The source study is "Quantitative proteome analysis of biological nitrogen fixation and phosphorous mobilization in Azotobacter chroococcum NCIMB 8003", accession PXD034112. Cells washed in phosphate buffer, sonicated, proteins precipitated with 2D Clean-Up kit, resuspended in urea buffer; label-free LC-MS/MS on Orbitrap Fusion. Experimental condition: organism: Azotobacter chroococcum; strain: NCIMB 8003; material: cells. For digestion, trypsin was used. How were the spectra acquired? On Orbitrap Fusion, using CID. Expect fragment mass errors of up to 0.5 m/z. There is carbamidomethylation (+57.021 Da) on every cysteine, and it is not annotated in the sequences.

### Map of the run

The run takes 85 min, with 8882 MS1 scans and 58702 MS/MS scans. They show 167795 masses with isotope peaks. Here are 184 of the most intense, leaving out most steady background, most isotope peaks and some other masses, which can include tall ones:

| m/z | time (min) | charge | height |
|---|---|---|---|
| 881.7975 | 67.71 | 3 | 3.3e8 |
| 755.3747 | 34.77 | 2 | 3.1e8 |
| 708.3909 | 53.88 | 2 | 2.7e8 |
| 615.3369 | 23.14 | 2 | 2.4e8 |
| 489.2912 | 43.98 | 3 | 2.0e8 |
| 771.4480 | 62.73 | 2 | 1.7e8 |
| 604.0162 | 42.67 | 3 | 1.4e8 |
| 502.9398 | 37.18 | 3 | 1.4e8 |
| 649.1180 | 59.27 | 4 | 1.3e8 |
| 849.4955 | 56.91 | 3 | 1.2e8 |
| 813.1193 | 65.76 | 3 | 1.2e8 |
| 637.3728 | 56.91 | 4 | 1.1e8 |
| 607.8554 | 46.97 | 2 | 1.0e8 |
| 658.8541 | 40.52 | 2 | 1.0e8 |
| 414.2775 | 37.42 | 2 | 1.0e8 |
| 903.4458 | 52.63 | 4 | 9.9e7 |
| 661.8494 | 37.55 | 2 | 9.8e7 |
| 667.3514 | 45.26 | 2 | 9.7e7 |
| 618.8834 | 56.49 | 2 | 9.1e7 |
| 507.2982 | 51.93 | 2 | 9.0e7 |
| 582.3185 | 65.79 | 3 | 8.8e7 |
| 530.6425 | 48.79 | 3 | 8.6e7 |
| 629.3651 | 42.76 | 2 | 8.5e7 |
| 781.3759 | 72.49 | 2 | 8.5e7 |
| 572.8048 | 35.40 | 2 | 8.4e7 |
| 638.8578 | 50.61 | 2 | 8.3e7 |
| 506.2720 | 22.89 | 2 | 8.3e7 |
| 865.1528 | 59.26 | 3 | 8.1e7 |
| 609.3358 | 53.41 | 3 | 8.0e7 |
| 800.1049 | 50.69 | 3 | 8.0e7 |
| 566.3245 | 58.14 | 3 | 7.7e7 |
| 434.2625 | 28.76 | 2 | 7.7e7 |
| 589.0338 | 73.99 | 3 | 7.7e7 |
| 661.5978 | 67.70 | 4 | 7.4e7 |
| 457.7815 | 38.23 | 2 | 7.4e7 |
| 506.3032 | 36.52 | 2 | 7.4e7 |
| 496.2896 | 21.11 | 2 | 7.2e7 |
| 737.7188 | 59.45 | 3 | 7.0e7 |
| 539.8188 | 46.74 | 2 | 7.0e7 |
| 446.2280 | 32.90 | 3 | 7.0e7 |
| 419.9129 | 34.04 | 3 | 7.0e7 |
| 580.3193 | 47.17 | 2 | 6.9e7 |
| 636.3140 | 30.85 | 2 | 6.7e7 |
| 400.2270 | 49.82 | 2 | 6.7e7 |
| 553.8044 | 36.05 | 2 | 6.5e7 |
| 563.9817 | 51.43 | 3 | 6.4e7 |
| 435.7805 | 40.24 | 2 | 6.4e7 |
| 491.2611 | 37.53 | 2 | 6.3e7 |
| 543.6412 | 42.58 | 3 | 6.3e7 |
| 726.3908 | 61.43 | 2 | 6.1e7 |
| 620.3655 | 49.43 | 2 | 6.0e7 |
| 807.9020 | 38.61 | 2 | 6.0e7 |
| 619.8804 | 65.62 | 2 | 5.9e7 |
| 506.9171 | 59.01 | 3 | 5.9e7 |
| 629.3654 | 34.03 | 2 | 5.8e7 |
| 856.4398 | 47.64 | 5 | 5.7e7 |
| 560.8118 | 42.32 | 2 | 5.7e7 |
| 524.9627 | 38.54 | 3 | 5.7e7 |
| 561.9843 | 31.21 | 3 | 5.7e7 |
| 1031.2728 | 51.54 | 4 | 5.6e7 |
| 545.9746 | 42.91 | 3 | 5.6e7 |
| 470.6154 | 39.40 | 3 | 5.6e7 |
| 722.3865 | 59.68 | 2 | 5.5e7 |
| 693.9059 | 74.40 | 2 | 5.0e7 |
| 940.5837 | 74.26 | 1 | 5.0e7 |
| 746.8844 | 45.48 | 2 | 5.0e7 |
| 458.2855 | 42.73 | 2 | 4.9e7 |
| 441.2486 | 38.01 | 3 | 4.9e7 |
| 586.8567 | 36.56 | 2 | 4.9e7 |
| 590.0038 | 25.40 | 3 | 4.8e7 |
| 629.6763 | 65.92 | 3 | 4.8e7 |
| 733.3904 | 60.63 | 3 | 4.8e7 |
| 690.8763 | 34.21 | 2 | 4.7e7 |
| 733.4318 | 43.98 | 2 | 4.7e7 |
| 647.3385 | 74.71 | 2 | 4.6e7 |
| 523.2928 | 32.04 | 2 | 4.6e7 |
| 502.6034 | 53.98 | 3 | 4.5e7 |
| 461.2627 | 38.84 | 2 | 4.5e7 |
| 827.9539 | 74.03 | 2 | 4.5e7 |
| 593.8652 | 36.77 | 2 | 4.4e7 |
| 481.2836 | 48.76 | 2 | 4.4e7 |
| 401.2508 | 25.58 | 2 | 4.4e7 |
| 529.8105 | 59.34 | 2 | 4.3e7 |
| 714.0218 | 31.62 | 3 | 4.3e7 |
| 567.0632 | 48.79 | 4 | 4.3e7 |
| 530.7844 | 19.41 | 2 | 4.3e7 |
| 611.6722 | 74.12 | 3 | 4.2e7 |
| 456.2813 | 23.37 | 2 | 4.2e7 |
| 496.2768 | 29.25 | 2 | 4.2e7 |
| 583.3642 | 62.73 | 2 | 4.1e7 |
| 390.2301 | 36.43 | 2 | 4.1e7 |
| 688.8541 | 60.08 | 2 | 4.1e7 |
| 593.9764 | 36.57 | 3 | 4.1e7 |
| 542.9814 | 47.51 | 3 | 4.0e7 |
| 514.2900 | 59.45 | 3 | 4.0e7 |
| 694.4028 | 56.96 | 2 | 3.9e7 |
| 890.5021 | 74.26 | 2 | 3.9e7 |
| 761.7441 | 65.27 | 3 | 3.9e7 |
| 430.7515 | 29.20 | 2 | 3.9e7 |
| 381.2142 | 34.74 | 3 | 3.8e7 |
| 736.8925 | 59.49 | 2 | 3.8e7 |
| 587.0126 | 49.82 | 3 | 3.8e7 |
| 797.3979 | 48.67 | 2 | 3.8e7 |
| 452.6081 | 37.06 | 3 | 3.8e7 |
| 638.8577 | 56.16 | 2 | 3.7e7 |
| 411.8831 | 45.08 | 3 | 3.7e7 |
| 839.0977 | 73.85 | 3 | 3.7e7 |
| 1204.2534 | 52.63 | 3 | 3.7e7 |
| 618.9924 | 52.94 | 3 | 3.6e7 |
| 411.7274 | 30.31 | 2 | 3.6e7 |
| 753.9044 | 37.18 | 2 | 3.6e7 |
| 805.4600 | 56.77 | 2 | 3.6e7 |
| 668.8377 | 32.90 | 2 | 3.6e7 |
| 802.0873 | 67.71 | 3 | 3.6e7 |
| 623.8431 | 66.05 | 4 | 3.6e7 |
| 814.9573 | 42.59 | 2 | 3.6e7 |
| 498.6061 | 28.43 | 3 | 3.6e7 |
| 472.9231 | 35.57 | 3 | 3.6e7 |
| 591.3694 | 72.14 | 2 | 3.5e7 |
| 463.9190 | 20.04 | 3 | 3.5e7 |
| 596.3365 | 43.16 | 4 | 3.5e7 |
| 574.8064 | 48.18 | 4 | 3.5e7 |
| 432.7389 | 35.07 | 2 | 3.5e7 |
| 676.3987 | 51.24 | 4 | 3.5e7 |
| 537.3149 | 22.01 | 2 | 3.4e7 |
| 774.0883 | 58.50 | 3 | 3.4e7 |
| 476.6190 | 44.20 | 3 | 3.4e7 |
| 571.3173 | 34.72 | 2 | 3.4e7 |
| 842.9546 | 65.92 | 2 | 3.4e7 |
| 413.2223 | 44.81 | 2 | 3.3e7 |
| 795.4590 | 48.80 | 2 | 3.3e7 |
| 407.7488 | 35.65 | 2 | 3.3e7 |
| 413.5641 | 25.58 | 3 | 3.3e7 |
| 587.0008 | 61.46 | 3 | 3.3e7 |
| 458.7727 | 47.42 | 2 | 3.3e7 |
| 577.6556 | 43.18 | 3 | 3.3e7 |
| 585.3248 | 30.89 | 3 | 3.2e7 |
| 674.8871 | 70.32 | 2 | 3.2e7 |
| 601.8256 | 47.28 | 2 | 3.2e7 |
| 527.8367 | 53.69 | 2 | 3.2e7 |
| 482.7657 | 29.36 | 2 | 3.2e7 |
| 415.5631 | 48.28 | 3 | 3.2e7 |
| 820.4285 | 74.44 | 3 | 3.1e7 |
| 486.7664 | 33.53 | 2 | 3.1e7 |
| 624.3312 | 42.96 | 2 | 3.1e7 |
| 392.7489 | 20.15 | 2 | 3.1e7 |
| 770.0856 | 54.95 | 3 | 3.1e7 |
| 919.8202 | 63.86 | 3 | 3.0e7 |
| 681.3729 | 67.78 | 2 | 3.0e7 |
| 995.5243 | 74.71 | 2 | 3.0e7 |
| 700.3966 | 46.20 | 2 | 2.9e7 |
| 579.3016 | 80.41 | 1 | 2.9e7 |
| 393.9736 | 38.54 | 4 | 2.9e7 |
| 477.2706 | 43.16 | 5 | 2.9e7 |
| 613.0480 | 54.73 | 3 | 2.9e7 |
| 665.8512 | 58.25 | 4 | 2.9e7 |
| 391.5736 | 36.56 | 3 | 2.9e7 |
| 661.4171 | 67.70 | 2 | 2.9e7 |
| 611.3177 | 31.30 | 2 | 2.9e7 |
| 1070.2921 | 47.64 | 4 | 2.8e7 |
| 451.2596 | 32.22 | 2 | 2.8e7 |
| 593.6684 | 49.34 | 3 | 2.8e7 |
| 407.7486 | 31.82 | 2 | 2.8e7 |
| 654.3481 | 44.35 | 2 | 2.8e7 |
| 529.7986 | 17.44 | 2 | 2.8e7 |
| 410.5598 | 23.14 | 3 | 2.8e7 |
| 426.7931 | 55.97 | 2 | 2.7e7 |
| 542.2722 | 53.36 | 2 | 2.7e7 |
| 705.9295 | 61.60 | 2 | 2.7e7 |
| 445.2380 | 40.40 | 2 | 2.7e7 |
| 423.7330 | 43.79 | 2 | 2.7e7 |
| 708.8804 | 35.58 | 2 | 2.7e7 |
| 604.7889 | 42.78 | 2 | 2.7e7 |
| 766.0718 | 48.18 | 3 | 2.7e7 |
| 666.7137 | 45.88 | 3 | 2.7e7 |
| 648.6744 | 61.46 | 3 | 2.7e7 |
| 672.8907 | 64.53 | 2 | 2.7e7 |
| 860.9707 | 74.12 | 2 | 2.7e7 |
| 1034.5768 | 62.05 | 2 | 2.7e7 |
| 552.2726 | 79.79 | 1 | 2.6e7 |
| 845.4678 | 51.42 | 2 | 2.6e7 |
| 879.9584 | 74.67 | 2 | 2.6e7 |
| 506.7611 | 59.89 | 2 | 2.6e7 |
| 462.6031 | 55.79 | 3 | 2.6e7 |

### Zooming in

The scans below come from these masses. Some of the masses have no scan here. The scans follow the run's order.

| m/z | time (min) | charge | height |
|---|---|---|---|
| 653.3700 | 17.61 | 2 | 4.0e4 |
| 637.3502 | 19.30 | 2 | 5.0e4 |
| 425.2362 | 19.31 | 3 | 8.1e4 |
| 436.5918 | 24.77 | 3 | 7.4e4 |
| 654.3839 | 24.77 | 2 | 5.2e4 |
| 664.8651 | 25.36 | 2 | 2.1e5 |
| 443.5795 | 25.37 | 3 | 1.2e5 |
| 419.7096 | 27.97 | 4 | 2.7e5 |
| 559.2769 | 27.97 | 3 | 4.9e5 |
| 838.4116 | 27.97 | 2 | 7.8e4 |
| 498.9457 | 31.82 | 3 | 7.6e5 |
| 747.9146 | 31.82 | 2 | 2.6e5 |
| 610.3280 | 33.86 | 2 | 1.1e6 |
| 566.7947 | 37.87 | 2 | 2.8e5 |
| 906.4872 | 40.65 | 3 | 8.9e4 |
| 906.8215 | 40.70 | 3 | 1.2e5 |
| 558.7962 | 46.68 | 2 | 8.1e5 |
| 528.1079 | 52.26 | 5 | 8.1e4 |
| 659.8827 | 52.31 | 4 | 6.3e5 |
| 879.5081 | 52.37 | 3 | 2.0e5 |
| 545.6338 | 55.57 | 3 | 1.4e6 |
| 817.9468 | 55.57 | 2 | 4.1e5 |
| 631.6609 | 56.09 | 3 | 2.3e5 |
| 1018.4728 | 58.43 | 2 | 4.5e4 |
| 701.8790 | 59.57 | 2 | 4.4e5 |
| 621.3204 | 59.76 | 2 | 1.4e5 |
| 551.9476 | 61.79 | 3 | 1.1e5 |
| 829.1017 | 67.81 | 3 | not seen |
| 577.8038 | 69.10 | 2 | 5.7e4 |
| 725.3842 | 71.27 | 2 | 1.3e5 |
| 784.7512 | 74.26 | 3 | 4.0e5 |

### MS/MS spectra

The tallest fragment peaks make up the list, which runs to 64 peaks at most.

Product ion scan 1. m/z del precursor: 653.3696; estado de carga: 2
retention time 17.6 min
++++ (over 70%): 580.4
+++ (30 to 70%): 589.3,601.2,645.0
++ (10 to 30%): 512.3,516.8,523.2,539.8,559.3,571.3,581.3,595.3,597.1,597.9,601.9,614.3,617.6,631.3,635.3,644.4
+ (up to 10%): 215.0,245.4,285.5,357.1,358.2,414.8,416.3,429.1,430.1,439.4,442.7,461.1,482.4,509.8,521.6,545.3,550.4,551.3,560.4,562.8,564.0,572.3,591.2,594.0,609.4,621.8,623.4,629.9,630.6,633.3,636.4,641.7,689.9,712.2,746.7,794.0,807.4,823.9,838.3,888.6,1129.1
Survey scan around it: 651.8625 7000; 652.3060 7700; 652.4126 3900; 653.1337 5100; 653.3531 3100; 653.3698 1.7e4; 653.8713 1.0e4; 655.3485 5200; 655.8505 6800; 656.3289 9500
Identified fragments: no ion series assigned
Rank 1: no peptide assigned

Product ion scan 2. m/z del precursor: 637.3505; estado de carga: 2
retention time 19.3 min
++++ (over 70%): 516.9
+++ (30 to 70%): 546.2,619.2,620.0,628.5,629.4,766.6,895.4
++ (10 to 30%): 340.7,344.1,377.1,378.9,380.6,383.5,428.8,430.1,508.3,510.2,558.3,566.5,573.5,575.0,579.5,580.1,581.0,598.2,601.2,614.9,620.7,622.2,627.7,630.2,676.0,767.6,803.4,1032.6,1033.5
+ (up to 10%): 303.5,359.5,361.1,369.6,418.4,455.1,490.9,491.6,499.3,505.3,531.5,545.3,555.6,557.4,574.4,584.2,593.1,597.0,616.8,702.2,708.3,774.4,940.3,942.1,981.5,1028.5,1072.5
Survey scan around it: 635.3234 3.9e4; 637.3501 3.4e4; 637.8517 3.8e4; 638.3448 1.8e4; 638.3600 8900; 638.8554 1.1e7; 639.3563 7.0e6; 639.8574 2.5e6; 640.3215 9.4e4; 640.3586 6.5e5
Identified fragments: 558.3 y5 | 629.4 y6 +A | 766.6 y7 +H | 895.4 y8 +E | 1032.6 y9 +H | 516.9 y9^2 | 581.0 y10^2 +Q | 508.3 b4 | 1028.5 b9 | 361.1 b3-H2O | 628.5 prec-H2O^2 | 630.2 y6 13C | 767.6 y7 13C | 1033.5 y9 13C
Rank 1: LQHEHAQLAAR
Probability: 99%
Not ruled out: nothing close

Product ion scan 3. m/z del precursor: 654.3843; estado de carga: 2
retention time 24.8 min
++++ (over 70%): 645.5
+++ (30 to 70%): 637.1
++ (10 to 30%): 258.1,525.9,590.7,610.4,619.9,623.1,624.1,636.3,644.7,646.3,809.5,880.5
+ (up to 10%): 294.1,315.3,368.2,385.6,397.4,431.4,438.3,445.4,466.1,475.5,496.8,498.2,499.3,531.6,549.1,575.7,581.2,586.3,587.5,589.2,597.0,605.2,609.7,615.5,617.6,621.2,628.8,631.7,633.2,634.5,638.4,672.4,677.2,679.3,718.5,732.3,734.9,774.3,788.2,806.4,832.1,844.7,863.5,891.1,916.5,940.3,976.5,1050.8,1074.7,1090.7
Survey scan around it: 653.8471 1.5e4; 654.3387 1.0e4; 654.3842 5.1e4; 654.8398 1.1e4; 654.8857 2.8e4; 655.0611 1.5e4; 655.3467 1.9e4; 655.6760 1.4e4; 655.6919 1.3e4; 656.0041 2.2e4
Identified fragments: 445.4 y4 | 672.4 y6 +QV | 809.5 y7 +H | 880.5 y8 +A | 525.9 y10^2 +GI | 258.1 b2 +KE | 499.3 b5 +GIA | 636.3 b6 +H | 976.5 b9 +QVL | 1090.7 b10 +N | 645.5 prec-H2O^2
Rank 1: KEGIAHQVLNAK
Probability: 99%
Not ruled out: nothing close

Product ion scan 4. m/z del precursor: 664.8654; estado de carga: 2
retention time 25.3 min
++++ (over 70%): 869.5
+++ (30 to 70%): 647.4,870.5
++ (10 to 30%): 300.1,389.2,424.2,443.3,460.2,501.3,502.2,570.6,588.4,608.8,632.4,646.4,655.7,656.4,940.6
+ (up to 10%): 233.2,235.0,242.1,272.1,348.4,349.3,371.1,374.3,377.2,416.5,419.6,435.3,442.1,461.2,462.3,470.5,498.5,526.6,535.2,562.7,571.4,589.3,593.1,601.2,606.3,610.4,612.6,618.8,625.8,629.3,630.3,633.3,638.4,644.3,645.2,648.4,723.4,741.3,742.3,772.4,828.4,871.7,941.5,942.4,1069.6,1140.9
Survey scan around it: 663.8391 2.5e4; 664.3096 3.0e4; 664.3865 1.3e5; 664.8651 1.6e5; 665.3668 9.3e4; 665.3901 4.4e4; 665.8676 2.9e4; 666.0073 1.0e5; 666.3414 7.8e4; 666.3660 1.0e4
Identified fragments: 501.3 y4 | 588.4 y5 +S | 772.4 y7 +AL | 869.5 y8 +P | 435.3 y8^2 | 940.6 y9 +A | 1069.6 y10 +E | 389.2 b4 | 460.2 b5 +A | 741.3 b8 +PAL | 828.4 b9 +S | 612.6 y12-H2O^2 | 242.1 b3-H2O | 371.1 b4-H2O | 442.1 b5-H2O | 610.4 b7-H2O | 723.4 b8-H2O | 655.7 prec-H2O^2 | 461.2 b5 13C | 589.3 y5 13C | 742.3 b8 13C | 870.5 y8 13C | 941.5 y9 13C
Rank 1: STAEAPALSPKEK
Probability: 99%
Not ruled out: nothing close

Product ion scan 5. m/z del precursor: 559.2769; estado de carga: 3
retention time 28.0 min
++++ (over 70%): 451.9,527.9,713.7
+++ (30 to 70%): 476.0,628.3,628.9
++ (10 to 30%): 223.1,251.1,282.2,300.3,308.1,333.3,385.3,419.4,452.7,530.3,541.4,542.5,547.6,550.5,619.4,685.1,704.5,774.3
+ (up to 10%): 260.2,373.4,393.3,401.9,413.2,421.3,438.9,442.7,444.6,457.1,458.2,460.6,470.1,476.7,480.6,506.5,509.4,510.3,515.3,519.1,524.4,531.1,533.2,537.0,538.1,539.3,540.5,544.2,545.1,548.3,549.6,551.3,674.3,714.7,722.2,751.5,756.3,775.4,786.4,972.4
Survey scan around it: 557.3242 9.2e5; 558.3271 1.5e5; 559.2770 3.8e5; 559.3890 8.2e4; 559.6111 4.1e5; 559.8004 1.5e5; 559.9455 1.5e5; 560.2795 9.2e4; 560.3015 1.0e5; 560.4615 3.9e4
Identified fragments: 451.9 y7^2 | 509.4 y8^2 +D | 628.3 y10^2 +HT | 419.4 y10^3 | 685.1 y11^2 +L | 713.7 y12^2 +G | 476.0 y12^3 | 251.1 b2 +SY | 308.1 b3 +G | 421.3 b4 +L | 774.3 b7 +HTD | 751.5 b13^2 | 619.4 y10-H2O^2 | 704.5 y12-H2O^2 | 756.3 b7-H2O | 223.1 a2 | 530.3 a5 or y13^3 | 775.4 b7 13C
Rank 1: SYGLHTDASHRFER
Probability: 85%
Not ruled out: nothing close

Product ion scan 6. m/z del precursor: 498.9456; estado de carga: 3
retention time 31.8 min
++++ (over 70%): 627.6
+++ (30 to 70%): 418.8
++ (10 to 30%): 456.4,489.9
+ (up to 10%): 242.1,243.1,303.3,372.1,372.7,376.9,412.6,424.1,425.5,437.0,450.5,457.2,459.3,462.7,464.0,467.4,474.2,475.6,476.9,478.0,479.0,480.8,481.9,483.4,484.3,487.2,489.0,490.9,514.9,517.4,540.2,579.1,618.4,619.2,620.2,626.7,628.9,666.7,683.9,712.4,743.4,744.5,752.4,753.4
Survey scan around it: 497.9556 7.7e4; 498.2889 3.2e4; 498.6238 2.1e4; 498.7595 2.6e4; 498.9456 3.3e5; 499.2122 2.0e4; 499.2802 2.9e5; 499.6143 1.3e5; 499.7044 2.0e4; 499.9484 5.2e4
Identified fragments: 517.4 y4 | 743.4 y6 +PE | 514.9 y8^2 +RE | 579.1 y9^2 +Q | 627.6 y10^2 +P | 418.8 y10^3 | 456.4 y11^3 +L | 242.1 b3 +AGL | 467.4 b5 +PQ | 752.4 b7 +RE | 376.9 b7^2 | 489.9 b9^2 +PE | 744.5 y6 13C | 753.4 b7 13C
Rank 1: AGLPQREPETLQR
Probability: 99%
Not ruled out: nothing close

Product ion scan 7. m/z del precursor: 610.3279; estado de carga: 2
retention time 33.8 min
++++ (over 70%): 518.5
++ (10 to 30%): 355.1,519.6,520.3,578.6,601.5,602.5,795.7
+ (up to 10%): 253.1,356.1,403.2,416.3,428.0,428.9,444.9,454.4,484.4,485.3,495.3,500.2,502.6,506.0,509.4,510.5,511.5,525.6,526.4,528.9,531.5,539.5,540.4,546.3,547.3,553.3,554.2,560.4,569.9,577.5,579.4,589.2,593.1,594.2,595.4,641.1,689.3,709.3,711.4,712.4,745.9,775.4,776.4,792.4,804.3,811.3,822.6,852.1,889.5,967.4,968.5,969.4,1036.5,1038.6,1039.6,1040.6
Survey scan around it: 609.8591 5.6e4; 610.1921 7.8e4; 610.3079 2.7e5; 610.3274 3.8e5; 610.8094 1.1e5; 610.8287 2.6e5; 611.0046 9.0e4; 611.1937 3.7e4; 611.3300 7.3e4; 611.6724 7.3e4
Identified fragments: 253.1 y2 +AY | 711.4 y6 | 518.5 y9^2 +PQV | 967.4 b9 | 1038.6 b10 +A | 792.4 y7-H2O | 601.5 prec-H2O^2 | 712.4 y6 13C
Rank 1: LAPQVSNKEAY
Probability: 95%
Not ruled out: nothing close

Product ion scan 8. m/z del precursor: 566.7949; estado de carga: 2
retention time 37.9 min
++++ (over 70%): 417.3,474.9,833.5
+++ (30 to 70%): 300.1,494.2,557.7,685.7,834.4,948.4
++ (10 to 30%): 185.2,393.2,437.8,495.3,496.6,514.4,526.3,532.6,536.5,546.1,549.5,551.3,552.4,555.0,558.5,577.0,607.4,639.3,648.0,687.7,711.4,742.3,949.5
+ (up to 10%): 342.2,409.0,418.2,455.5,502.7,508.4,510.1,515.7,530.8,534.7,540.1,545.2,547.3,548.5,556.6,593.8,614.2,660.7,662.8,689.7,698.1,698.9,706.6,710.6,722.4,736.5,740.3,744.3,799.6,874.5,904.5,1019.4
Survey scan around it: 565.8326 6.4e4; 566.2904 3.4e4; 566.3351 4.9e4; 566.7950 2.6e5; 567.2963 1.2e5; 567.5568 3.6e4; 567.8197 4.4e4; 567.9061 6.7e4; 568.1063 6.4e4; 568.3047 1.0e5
Identified fragments: 393.2 y3 +AM[Oxidation]R | 494.2 y4 +T | 607.4 y5 +L | 736.5 y6 +E | 833.5 y7 +P | 417.3 y7^2 | 948.4 y8 +D | 474.9 y8^2 | 1019.4 y9 +A | 185.2 b2 +LA | 300.1 b3 +D | 526.3 b5 +PE | 639.3 b6 +L | 740.3 b7 +T | 722.4 b7-H2O | 557.7 prec-H2O^2 | 834.4 y7 13C | 949.5 y8 13C
Rank 1: LADPELTAM[Oxidation]R
Probability: 99%
Not ruled out: nothing close

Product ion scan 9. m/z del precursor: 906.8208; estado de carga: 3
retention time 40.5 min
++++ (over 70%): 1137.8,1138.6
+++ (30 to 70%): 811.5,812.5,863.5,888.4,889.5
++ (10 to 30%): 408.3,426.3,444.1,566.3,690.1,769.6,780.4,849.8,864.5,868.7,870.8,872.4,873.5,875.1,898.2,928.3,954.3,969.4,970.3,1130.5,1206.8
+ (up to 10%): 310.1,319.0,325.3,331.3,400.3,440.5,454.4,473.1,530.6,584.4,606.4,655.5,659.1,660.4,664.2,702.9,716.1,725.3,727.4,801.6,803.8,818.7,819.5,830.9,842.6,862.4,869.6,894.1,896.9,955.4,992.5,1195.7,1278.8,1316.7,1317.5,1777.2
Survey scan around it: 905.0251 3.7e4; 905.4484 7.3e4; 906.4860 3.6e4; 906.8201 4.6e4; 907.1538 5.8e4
Identified fragments: 811.5 y8 | 898.2 y9 +S | 969.4 y10 +A | 664.2 y14^2 | 702.9 y22^3 | 1137.8 y24^2 +PA | 444.1 b5 | 875.1 b19^2 | 954.3 b21^2 +AS | 1130.5 b25^2 | 426.3 b5-H2O | 780.4 a9 | 1195.7 a13
Rank 1: AATSLPAPVESKAPAASQAASPPASQPSK with an M+1 precursor
Probability: 90%
Not ruled out: nothing close

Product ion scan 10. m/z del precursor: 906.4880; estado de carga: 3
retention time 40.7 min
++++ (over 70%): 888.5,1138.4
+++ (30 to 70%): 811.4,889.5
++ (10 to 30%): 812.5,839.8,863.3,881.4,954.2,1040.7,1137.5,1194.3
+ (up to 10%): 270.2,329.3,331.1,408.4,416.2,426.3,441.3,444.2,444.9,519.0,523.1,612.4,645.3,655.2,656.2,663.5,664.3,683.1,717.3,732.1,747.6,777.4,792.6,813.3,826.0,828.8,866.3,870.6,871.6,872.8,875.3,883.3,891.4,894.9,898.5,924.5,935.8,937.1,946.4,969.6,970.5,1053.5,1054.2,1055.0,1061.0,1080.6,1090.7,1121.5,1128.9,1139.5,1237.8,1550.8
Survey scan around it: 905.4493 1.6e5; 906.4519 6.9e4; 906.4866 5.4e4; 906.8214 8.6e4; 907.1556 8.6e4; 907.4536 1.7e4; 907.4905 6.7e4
Identified fragments: 811.4 y8 | 898.5 y9 +S | 969.6 y10 +A | 1040.7 y11 +A | 747.6 y16^2 | 1053.5 y22^2 | 1137.5 y24^2 +PA | 444.2 b5 | 732.1 b16^2 | 839.8 b18^2 +SQ | 954.2 b21^2 +AAS | 441.3 y4-H2O | 881.4 y9-NH3 | 426.3 b5-H2O | 1121.5 b25-H2O^2 or b25-NH3^2 | 1194.3 y25^2 or b26^2 | 812.5 y8 13C
Rank 1: AATSLPAPVESKAPAASQAASPPASQPSK
Probability: 90%
Not ruled out: nothing close

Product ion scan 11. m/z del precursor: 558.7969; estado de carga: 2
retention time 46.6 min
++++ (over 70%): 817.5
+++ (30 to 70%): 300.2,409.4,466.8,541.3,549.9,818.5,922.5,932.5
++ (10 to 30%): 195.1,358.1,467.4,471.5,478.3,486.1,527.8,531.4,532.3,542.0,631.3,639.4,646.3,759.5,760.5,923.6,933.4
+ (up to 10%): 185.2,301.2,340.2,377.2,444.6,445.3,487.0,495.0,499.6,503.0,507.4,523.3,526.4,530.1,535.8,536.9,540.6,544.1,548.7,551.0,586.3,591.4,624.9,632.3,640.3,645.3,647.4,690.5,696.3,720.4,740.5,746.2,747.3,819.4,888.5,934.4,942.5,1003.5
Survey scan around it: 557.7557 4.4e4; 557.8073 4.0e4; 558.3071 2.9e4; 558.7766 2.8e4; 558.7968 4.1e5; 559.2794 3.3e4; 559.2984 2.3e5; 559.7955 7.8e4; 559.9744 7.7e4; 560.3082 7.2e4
Against scan 8, this peptide measures about 16.00 Da lighter. The peaks in common include that scan's b2, b3, b5, b6 and b7. Shifted by that mass: that scan's y3 to 377.2, y4 to 478.3, y5 to 591.4, y6 to 720.4, y7 to 817.5.
Identified fragments: 377.2 y3 +AMR | 478.3 y4 +T | 591.4 y5 +L | 720.4 y6 +E | 817.5 y7 +P | 409.4 y7^2 | 932.5 y8 +D | 466.8 y8^2 | 1003.5 y9 +A | 185.2 b2 +LA | 300.2 b3 +D | 526.4 b5 +PE | 639.4 b6 +L | 740.5 b7 +T | 942.5 b9 +AM | 549.9 prec-H2O^2 | 640.3 b6 13C | 818.5 y7 13C | 933.4 y8 13C
Rank 1: LADPELTAMR
Probability: 99%
Not ruled out: nothing close

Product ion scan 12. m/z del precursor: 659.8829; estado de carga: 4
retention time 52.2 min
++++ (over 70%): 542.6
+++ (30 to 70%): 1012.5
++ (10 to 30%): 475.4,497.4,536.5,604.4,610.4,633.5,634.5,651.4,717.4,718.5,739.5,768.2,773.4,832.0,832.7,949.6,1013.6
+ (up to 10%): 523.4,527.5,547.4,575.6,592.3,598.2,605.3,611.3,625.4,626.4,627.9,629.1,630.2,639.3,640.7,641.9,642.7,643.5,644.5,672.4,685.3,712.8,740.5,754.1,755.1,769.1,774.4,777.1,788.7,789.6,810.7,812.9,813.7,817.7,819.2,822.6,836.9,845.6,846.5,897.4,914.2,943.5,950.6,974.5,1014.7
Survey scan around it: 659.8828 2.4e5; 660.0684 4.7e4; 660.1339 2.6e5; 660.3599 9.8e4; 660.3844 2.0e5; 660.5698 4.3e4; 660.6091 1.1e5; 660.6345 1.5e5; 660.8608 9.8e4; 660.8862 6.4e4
Identified fragments: 475.4 y5 | 604.4 y6 +E | 717.4 y7 +I | 845.6 y8 +Q | 974.5 y9 +E | 542.6 y15^3 | 949.6 y18^2 +ASD | 633.5 y18^3 | 497.4 b5 | 610.4 b6 +I | 739.5 b7 +E | 1012.5 b10 +ASD | 634.5 b12^2 +VR | 718.5 b14^2 +PA | 768.2 b15^2 +V | 832.0 b16^2 +K | 640.7 b18^3 +EQ | 605.3 y6 13C | 611.3 b6 13C | 740.5 b7 13C | 1013.6 b10 13C
Rank 1: RLGAVIEASDVRPAVKEQIESLGAK
Probability: 99%
Not ruled out: nothing close

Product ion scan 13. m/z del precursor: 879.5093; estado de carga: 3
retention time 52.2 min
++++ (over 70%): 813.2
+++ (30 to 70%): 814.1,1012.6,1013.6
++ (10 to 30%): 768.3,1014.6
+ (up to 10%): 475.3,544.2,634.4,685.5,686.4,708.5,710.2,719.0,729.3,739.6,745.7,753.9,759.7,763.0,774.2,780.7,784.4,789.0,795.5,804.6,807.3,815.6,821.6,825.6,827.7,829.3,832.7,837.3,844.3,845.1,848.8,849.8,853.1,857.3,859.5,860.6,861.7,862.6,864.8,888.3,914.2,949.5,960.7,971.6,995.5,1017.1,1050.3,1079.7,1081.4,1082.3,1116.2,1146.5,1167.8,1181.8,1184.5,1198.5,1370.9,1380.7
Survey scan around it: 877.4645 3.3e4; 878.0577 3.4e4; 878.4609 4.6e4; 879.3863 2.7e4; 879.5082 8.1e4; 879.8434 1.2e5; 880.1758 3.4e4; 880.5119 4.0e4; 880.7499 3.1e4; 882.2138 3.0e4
The same neutral mass as scan 12, at another charge and at about the same time. Recurring here: that scan's b7, b10, b12^2, b15^2 and y5.
Identified fragments: 475.3 y5 | 685.5 y13^2 | 813.2 y15^2 +VR | 914.2 y17^2 +SD | 739.6 b7 | 1012.6 b10 +ASD | 634.4 b12^2 +VR | 768.3 b15^2 +PAV | 960.7 b18^2 +KEQ | 1181.8 b22^2 | 1013.6 b10 13C
Rank 1: RLGAVIEASDVRPAVKEQIESLGAK
Probability: 99%
Not ruled out: nothing close

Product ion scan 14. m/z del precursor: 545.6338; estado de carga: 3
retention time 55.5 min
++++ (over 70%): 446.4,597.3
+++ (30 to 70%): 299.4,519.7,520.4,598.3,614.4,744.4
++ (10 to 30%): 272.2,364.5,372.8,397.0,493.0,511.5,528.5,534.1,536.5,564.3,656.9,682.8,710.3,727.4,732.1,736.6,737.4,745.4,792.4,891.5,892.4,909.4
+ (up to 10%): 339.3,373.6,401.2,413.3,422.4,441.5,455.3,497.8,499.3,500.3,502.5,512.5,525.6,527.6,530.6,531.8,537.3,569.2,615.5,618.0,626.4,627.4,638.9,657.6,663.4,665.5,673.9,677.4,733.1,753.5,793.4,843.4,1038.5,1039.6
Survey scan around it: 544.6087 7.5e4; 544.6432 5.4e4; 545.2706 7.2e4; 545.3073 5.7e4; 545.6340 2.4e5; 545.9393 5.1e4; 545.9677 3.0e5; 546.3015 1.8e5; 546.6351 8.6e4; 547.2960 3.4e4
Identified fragments: 272.2 y2 +PR | 401.2 y3 +E | 597.3 y5 +PV | 299.4 y5^2 | 744.4 y6 +F | 372.8 y6^2 | 843.4 y7 +V | 536.5 y9^2 +ID | 564.3 b6 | 677.4 b7 +I | 339.3 b7^2 | 792.4 b8 +D | 397.0 b8^2 | 891.5 b9 +V | 446.4 b9^2 | 1038.5 b10 +F | 519.7 b10^2 | 618.0 b12^2 +PV | 682.8 b13^2 +E | 413.3 y7-H2O^2 | 598.3 y5 13C | 745.4 y6 13C | 793.4 b8 13C | 892.4 b9 13C | 1039.6 b10 13C
Rank 1: HLNGAAIDVFPVEPR
Probability: 99%
Not ruled out: nothing close

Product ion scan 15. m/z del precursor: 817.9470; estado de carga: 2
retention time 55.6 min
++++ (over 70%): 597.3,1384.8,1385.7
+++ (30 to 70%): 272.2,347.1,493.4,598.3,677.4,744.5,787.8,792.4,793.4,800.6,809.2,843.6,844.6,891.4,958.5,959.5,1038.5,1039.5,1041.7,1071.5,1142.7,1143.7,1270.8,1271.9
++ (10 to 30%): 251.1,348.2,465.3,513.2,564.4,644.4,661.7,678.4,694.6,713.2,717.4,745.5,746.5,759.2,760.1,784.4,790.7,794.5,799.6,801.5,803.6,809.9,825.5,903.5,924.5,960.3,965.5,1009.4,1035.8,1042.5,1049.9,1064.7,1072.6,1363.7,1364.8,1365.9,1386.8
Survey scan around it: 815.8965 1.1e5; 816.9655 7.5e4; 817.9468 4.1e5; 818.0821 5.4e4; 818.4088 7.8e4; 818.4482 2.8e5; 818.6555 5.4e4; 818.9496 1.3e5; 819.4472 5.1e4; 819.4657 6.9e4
The same neutral mass as scan 14, at another charge and at about the same time. The peaks in common include that scan's b7, b8, b9, b10, y2, y5, y6 and y7.
Identified fragments: 272.2 y2 +PR | 597.3 y5 +PVE | 744.5 y6 +F | 843.6 y7 +V | 958.5 y8 +D | 1071.5 y9 +I | 1142.7 y10 +A | 1270.8 y12 +GA | 1384.8 y13 +N | 251.1 b2 +HL | 493.4 b5 +NGA | 564.4 b6 +A | 677.4 b7 +I | 792.4 b8 +D | 891.4 b9 +V | 1038.5 b10 +F | 1363.7 b13 +PVE | 825.5 y7-H2O | 347.1 b3-H2O | 465.3 a5 | 809.2 prec-H2O^2 | 598.3 y5 13C | 678.4 b7 13C | 745.5 y6 13C | 793.4 b8 13C | 844.6 y7 13C | 1039.5 b10 13C | 1271.9 y12 13C
Rank 1: HLNGAAIDVFPVEPR
Probability: 99%
Not ruled out: nothing close

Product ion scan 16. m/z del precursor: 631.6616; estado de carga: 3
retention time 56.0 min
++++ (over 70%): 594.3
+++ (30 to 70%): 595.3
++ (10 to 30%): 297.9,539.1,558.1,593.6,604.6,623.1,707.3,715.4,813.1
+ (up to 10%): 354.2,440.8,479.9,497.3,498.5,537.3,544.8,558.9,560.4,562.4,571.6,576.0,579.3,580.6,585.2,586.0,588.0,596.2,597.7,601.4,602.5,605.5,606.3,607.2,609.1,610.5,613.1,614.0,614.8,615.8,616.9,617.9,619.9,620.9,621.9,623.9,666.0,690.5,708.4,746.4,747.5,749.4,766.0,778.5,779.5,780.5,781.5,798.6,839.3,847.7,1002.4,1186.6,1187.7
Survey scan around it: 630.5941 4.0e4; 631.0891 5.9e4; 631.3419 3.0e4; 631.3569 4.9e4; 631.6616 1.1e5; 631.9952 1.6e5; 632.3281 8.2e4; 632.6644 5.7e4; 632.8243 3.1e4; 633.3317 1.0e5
Identified fragments: 497.3 y5 | 594.3 y6 +P | 707.3 y7 +L | 354.2 y7^2 | 778.5 y8 +A | 813.1 y15^2 | 613.1 b5 | 839.3 b7 +LI | 1002.4 b8 +Y | 558.1 b9^2 +L | 1186.6 b10 +A | 593.6 b10^2 | 297.9 y6^2 or y9^3 | 595.3 y6 13C | 1187.7 b10 13C
Rank 1: MHDNDLIYLALPGGHAR
Probability: 99%
Not ruled out: nothing close

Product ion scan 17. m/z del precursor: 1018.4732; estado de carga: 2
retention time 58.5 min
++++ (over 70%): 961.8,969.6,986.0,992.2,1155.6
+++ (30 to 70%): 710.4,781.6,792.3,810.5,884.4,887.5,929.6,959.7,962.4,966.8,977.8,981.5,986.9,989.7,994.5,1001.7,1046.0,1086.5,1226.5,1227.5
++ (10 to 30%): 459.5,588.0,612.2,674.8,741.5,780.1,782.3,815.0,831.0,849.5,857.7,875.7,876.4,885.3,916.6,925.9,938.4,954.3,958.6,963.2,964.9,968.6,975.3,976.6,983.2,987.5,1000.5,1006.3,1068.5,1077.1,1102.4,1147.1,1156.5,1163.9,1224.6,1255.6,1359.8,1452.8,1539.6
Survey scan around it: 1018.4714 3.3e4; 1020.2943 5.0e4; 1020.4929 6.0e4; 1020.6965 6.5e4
Identified fragments: 710.4 y5 | 981.5 y8 +SLA | 1068.5 y9 +S | 1155.6 y10 +S | 1226.5 y11 +A | 810.5 b8 | 1255.6 b13 | 876.4 y7-H2O | 792.3 b8-H2O | 1156.5 y10 13C | 1227.5 y11 13C
Rank 1: TYGCGSAIASSSLATEWM[Oxidation]K
Probability: 90%
Not ruled out: nothing close

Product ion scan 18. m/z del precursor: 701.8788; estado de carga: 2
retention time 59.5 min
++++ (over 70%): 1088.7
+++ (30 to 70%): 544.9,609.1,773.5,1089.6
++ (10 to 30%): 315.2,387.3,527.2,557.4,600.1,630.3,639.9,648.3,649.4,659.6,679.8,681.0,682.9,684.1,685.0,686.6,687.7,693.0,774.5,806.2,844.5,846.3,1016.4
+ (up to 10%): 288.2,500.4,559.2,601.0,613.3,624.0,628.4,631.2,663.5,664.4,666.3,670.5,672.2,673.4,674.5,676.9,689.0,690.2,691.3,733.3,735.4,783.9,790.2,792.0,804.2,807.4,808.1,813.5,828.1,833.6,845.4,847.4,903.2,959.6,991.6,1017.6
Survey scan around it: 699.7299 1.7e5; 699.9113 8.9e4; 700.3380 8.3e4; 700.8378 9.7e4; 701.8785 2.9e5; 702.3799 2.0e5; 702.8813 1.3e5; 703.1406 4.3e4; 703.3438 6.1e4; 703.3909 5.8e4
Identified fragments: 288.2 y2 +LR | 387.3 y3 +V | 500.4 y4 +I | 557.4 y5 +G | 686.6 y6 +E | 773.5 y7 +S | 844.5 y8 +A | 991.6 y9 +F | 1088.7 y10 +P | 544.9 y10^2 | 609.1 y11^2 +Q | 666.3 y12^2 +D | 315.2 b3 +ADQ | 559.2 b5 +PF | 630.3 b6 +A | 846.3 b8 +SE | 1016.4 b10 +GI | 613.3 b6-NH3 | 693.0 prec-H2O^2 | 631.2 b6 13C | 774.5 y7 13C | 845.4 y8 13C | 847.4 b8 13C | 1017.6 b10 13C | 1089.6 y10 13C
Rank 1: ADQPFASEGIVLR
Probability: 99%
Not ruled out: nothing close

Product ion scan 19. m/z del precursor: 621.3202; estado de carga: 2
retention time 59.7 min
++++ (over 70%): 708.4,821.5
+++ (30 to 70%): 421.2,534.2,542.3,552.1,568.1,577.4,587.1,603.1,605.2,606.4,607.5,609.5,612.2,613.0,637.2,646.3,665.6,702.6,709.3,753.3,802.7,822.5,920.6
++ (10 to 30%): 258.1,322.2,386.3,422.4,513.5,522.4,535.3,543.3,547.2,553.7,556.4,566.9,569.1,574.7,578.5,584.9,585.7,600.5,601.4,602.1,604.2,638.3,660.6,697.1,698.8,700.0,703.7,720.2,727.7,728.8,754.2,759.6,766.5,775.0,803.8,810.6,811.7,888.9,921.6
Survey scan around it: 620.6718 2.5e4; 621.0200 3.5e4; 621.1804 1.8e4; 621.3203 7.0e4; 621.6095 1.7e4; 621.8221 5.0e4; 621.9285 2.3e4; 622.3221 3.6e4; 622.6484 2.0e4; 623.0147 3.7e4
Identified fragments: 522.4 y4 | 637.2 y5 +D | 708.4 y6 +A | 821.5 y7 +L | 920.6 y8 +V | 542.3 y9^2 +Y | 322.2 b3 +SAY | 421.2 b4 +V | 534.2 b5 +L | 605.2 b6 +A | 612.2 prec-H2O^2 | 422.4 b4 13C | 535.3 b5 13C | 921.6 y8 13C
Rank 1: SAYVLADFAER
Probability: 95%
Not ruled out: nothing close

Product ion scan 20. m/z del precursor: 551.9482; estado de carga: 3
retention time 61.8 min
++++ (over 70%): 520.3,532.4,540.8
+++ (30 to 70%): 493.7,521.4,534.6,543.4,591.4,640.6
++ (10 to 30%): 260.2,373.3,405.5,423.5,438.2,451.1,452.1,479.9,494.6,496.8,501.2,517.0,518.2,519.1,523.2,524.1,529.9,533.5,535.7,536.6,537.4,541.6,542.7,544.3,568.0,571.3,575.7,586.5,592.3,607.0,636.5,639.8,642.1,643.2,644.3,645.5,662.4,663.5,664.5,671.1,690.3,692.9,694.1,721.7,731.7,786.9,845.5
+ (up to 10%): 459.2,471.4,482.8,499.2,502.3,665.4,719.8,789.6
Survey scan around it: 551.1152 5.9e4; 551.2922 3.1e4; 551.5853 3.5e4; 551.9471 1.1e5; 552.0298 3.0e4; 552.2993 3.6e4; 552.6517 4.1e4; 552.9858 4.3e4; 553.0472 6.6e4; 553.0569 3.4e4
Identified fragments: 373.3 y3 +TPR | 520.3 y4 +F | 591.4 y5 +A | 662.4 y6 +A | 405.5 y7^2 +F | 845.5 b8 | 423.5 b8^2 | 496.8 b9^2 +F | 532.4 b10^2 +A | 568.0 b11^2 +A
Rank 1: CDLKDGGVFAAFTPR
Probability: 99%
Not ruled out: nothing close

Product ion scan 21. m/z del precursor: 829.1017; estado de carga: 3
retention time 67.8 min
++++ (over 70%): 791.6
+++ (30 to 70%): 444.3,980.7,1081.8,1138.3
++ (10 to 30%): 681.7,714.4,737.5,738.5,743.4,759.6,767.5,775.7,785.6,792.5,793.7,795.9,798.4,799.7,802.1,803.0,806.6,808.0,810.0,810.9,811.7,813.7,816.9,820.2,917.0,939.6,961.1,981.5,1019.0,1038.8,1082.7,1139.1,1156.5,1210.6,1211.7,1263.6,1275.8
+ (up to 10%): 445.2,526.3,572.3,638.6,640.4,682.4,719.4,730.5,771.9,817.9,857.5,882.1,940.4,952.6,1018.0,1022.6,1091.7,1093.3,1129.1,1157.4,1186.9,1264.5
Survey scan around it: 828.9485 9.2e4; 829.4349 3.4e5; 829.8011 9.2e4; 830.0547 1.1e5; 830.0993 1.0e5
Identified fragments: 444.3 y4 | 572.3 y5 +K | 719.4 y6 +F | 1263.6 y12 | 917.0 y18^2 | 980.7 y20^2 +GA | 1081.8 y22^2 +SD | 1138.3 y23^2 +L | 1186.9 y24^2 +P | 791.6 y24^3 | 526.3 b5 | 939.6 b10 | 640.4 b14^2 | 1156.5 b24^2 | 1129.1 y23-H2O^2 | 445.2 y4 13C | 940.4 b10 13C | 1264.5 y12 13C
Rank 1: IPLSDGAGEVLAVGSGVDEFKPGDR
Probability: 99%
Not ruled out: nothing close

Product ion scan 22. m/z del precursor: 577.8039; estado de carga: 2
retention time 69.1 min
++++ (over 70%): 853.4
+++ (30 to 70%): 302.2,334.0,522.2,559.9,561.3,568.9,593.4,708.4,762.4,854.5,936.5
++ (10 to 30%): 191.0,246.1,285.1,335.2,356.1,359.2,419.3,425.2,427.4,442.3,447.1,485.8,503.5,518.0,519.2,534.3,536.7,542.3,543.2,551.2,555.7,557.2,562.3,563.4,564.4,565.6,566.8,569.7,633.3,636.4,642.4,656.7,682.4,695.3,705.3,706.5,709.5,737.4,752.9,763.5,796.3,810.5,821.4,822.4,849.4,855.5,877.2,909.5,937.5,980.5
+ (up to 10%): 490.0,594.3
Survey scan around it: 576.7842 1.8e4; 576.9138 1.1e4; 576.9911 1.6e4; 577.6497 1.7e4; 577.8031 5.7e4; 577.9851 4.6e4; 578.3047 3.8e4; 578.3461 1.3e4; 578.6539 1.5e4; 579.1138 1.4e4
Identified fragments: 246.1 y2 +AR | 359.2 y3 +L | 522.2 y4 +Y | 593.4 y5 +A | 708.4 y6 +D | 821.4 y7 +L | 936.5 y8 +D | 542.3 y9^2 +F | 334.0 b3 +AFD | 447.1 b4 +L | 633.3 b6 +DA | 796.3 b7 +Y | 909.5 b8 +L | 980.5 b9 +A | 191.0 a2 | 419.3 a4 | 568.9 prec-H2O^2 | 594.3 y5 13C | 709.5 y6 13C | 822.4 y7 13C | 937.5 y8 13C
Rank 1: AFDLDAYLAR
Probability: 99%
Not ruled out: nothing close

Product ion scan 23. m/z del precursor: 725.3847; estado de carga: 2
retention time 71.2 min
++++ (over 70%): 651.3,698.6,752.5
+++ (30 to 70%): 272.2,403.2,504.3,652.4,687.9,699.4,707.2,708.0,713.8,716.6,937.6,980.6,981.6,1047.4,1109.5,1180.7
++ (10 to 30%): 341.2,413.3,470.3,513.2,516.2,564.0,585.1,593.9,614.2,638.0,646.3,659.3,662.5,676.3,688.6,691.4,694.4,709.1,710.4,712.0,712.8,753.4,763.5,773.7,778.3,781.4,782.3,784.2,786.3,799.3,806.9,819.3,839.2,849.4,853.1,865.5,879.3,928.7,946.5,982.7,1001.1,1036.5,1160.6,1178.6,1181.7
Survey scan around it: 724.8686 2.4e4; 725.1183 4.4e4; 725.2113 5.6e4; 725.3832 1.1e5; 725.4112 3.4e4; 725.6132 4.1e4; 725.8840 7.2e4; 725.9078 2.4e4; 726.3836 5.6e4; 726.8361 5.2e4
Identified fragments: 272.2 y2 +PR | 403.2 y3 +M | 504.3 y4 +T | 651.3 y5 +F | 752.5 y6 +T | 865.5 y7 +L | 980.6 y8 +D | 1109.5 y9 +E | 1180.7 y10 +A | 341.2 b4 | 470.3 b5 +E | 585.1 b6 +D | 698.6 b7 +L | 799.3 b8 +T | 946.5 b9 +F | 1047.4 b10 +T | 1178.6 b11 +M | 781.4 b8-H2O | 1160.6 b11-H2O | 716.6 prec-H2O^2 | 652.4 y5 13C | 753.4 y6 13C | 782.3 b8-H2O 13C | 981.6 y8 13C | 1181.7 y10 13C
Rank 1: VGLAEDLTFTMPR
Probability: 99%
Not ruled out: nothing close

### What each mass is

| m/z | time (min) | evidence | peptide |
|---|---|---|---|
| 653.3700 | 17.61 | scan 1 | unknown |
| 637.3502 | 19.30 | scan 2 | LQHEHAQLAAR |
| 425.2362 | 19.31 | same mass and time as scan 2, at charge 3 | LQHEHAQLAAR |
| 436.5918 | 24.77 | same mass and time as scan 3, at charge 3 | KEGIAHQVLNAK |
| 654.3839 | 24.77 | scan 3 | KEGIAHQVLNAK |
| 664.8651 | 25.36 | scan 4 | STAEAPALSPKEK |
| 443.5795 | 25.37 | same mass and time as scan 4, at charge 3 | STAEAPALSPKEK |
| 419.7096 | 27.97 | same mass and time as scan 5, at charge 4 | SYGLHTDASHRFER |
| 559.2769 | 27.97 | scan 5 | SYGLHTDASHRFER |
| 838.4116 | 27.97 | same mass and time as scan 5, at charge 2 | SYGLHTDASHRFER |
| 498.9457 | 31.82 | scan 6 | AGLPQREPETLQR |
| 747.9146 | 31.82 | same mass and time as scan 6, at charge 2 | AGLPQREPETLQR |
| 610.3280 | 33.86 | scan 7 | LAPQVSNKEAY |
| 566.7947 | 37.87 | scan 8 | LADPELTAM[Oxidation]R |
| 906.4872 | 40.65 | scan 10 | AATSLPAPVESKAPAASQAASPPASQPSK |
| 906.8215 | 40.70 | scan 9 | AATSLPAPVESKAPAASQAASPPASQPSK with an M+1 precursor |
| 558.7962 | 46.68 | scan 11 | LADPELTAMR |
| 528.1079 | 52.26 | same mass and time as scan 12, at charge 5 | RLGAVIEASDVRPAVKEQIESLGAK |
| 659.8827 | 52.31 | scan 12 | RLGAVIEASDVRPAVKEQIESLGAK |
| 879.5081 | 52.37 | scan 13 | RLGAVIEASDVRPAVKEQIESLGAK |
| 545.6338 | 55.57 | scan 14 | HLNGAAIDVFPVEPR |
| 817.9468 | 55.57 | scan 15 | HLNGAAIDVFPVEPR |
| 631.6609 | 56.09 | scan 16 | MHDNDLIYLALPGGHAR |
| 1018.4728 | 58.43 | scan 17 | TYGCGSAIASSSLATEWM[Oxidation]K |
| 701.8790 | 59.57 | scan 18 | ADQPFASEGIVLR |
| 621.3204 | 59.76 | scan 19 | SAYVLADFAER |
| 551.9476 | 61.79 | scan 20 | CDLKDGGVFAAFTPR |
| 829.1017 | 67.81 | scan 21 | IPLSDGAGEVLAVGSGVDEFKPGDR |
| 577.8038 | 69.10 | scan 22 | AFDLDAYLAR |
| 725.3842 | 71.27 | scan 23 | VGLAEDLTFTMPR |
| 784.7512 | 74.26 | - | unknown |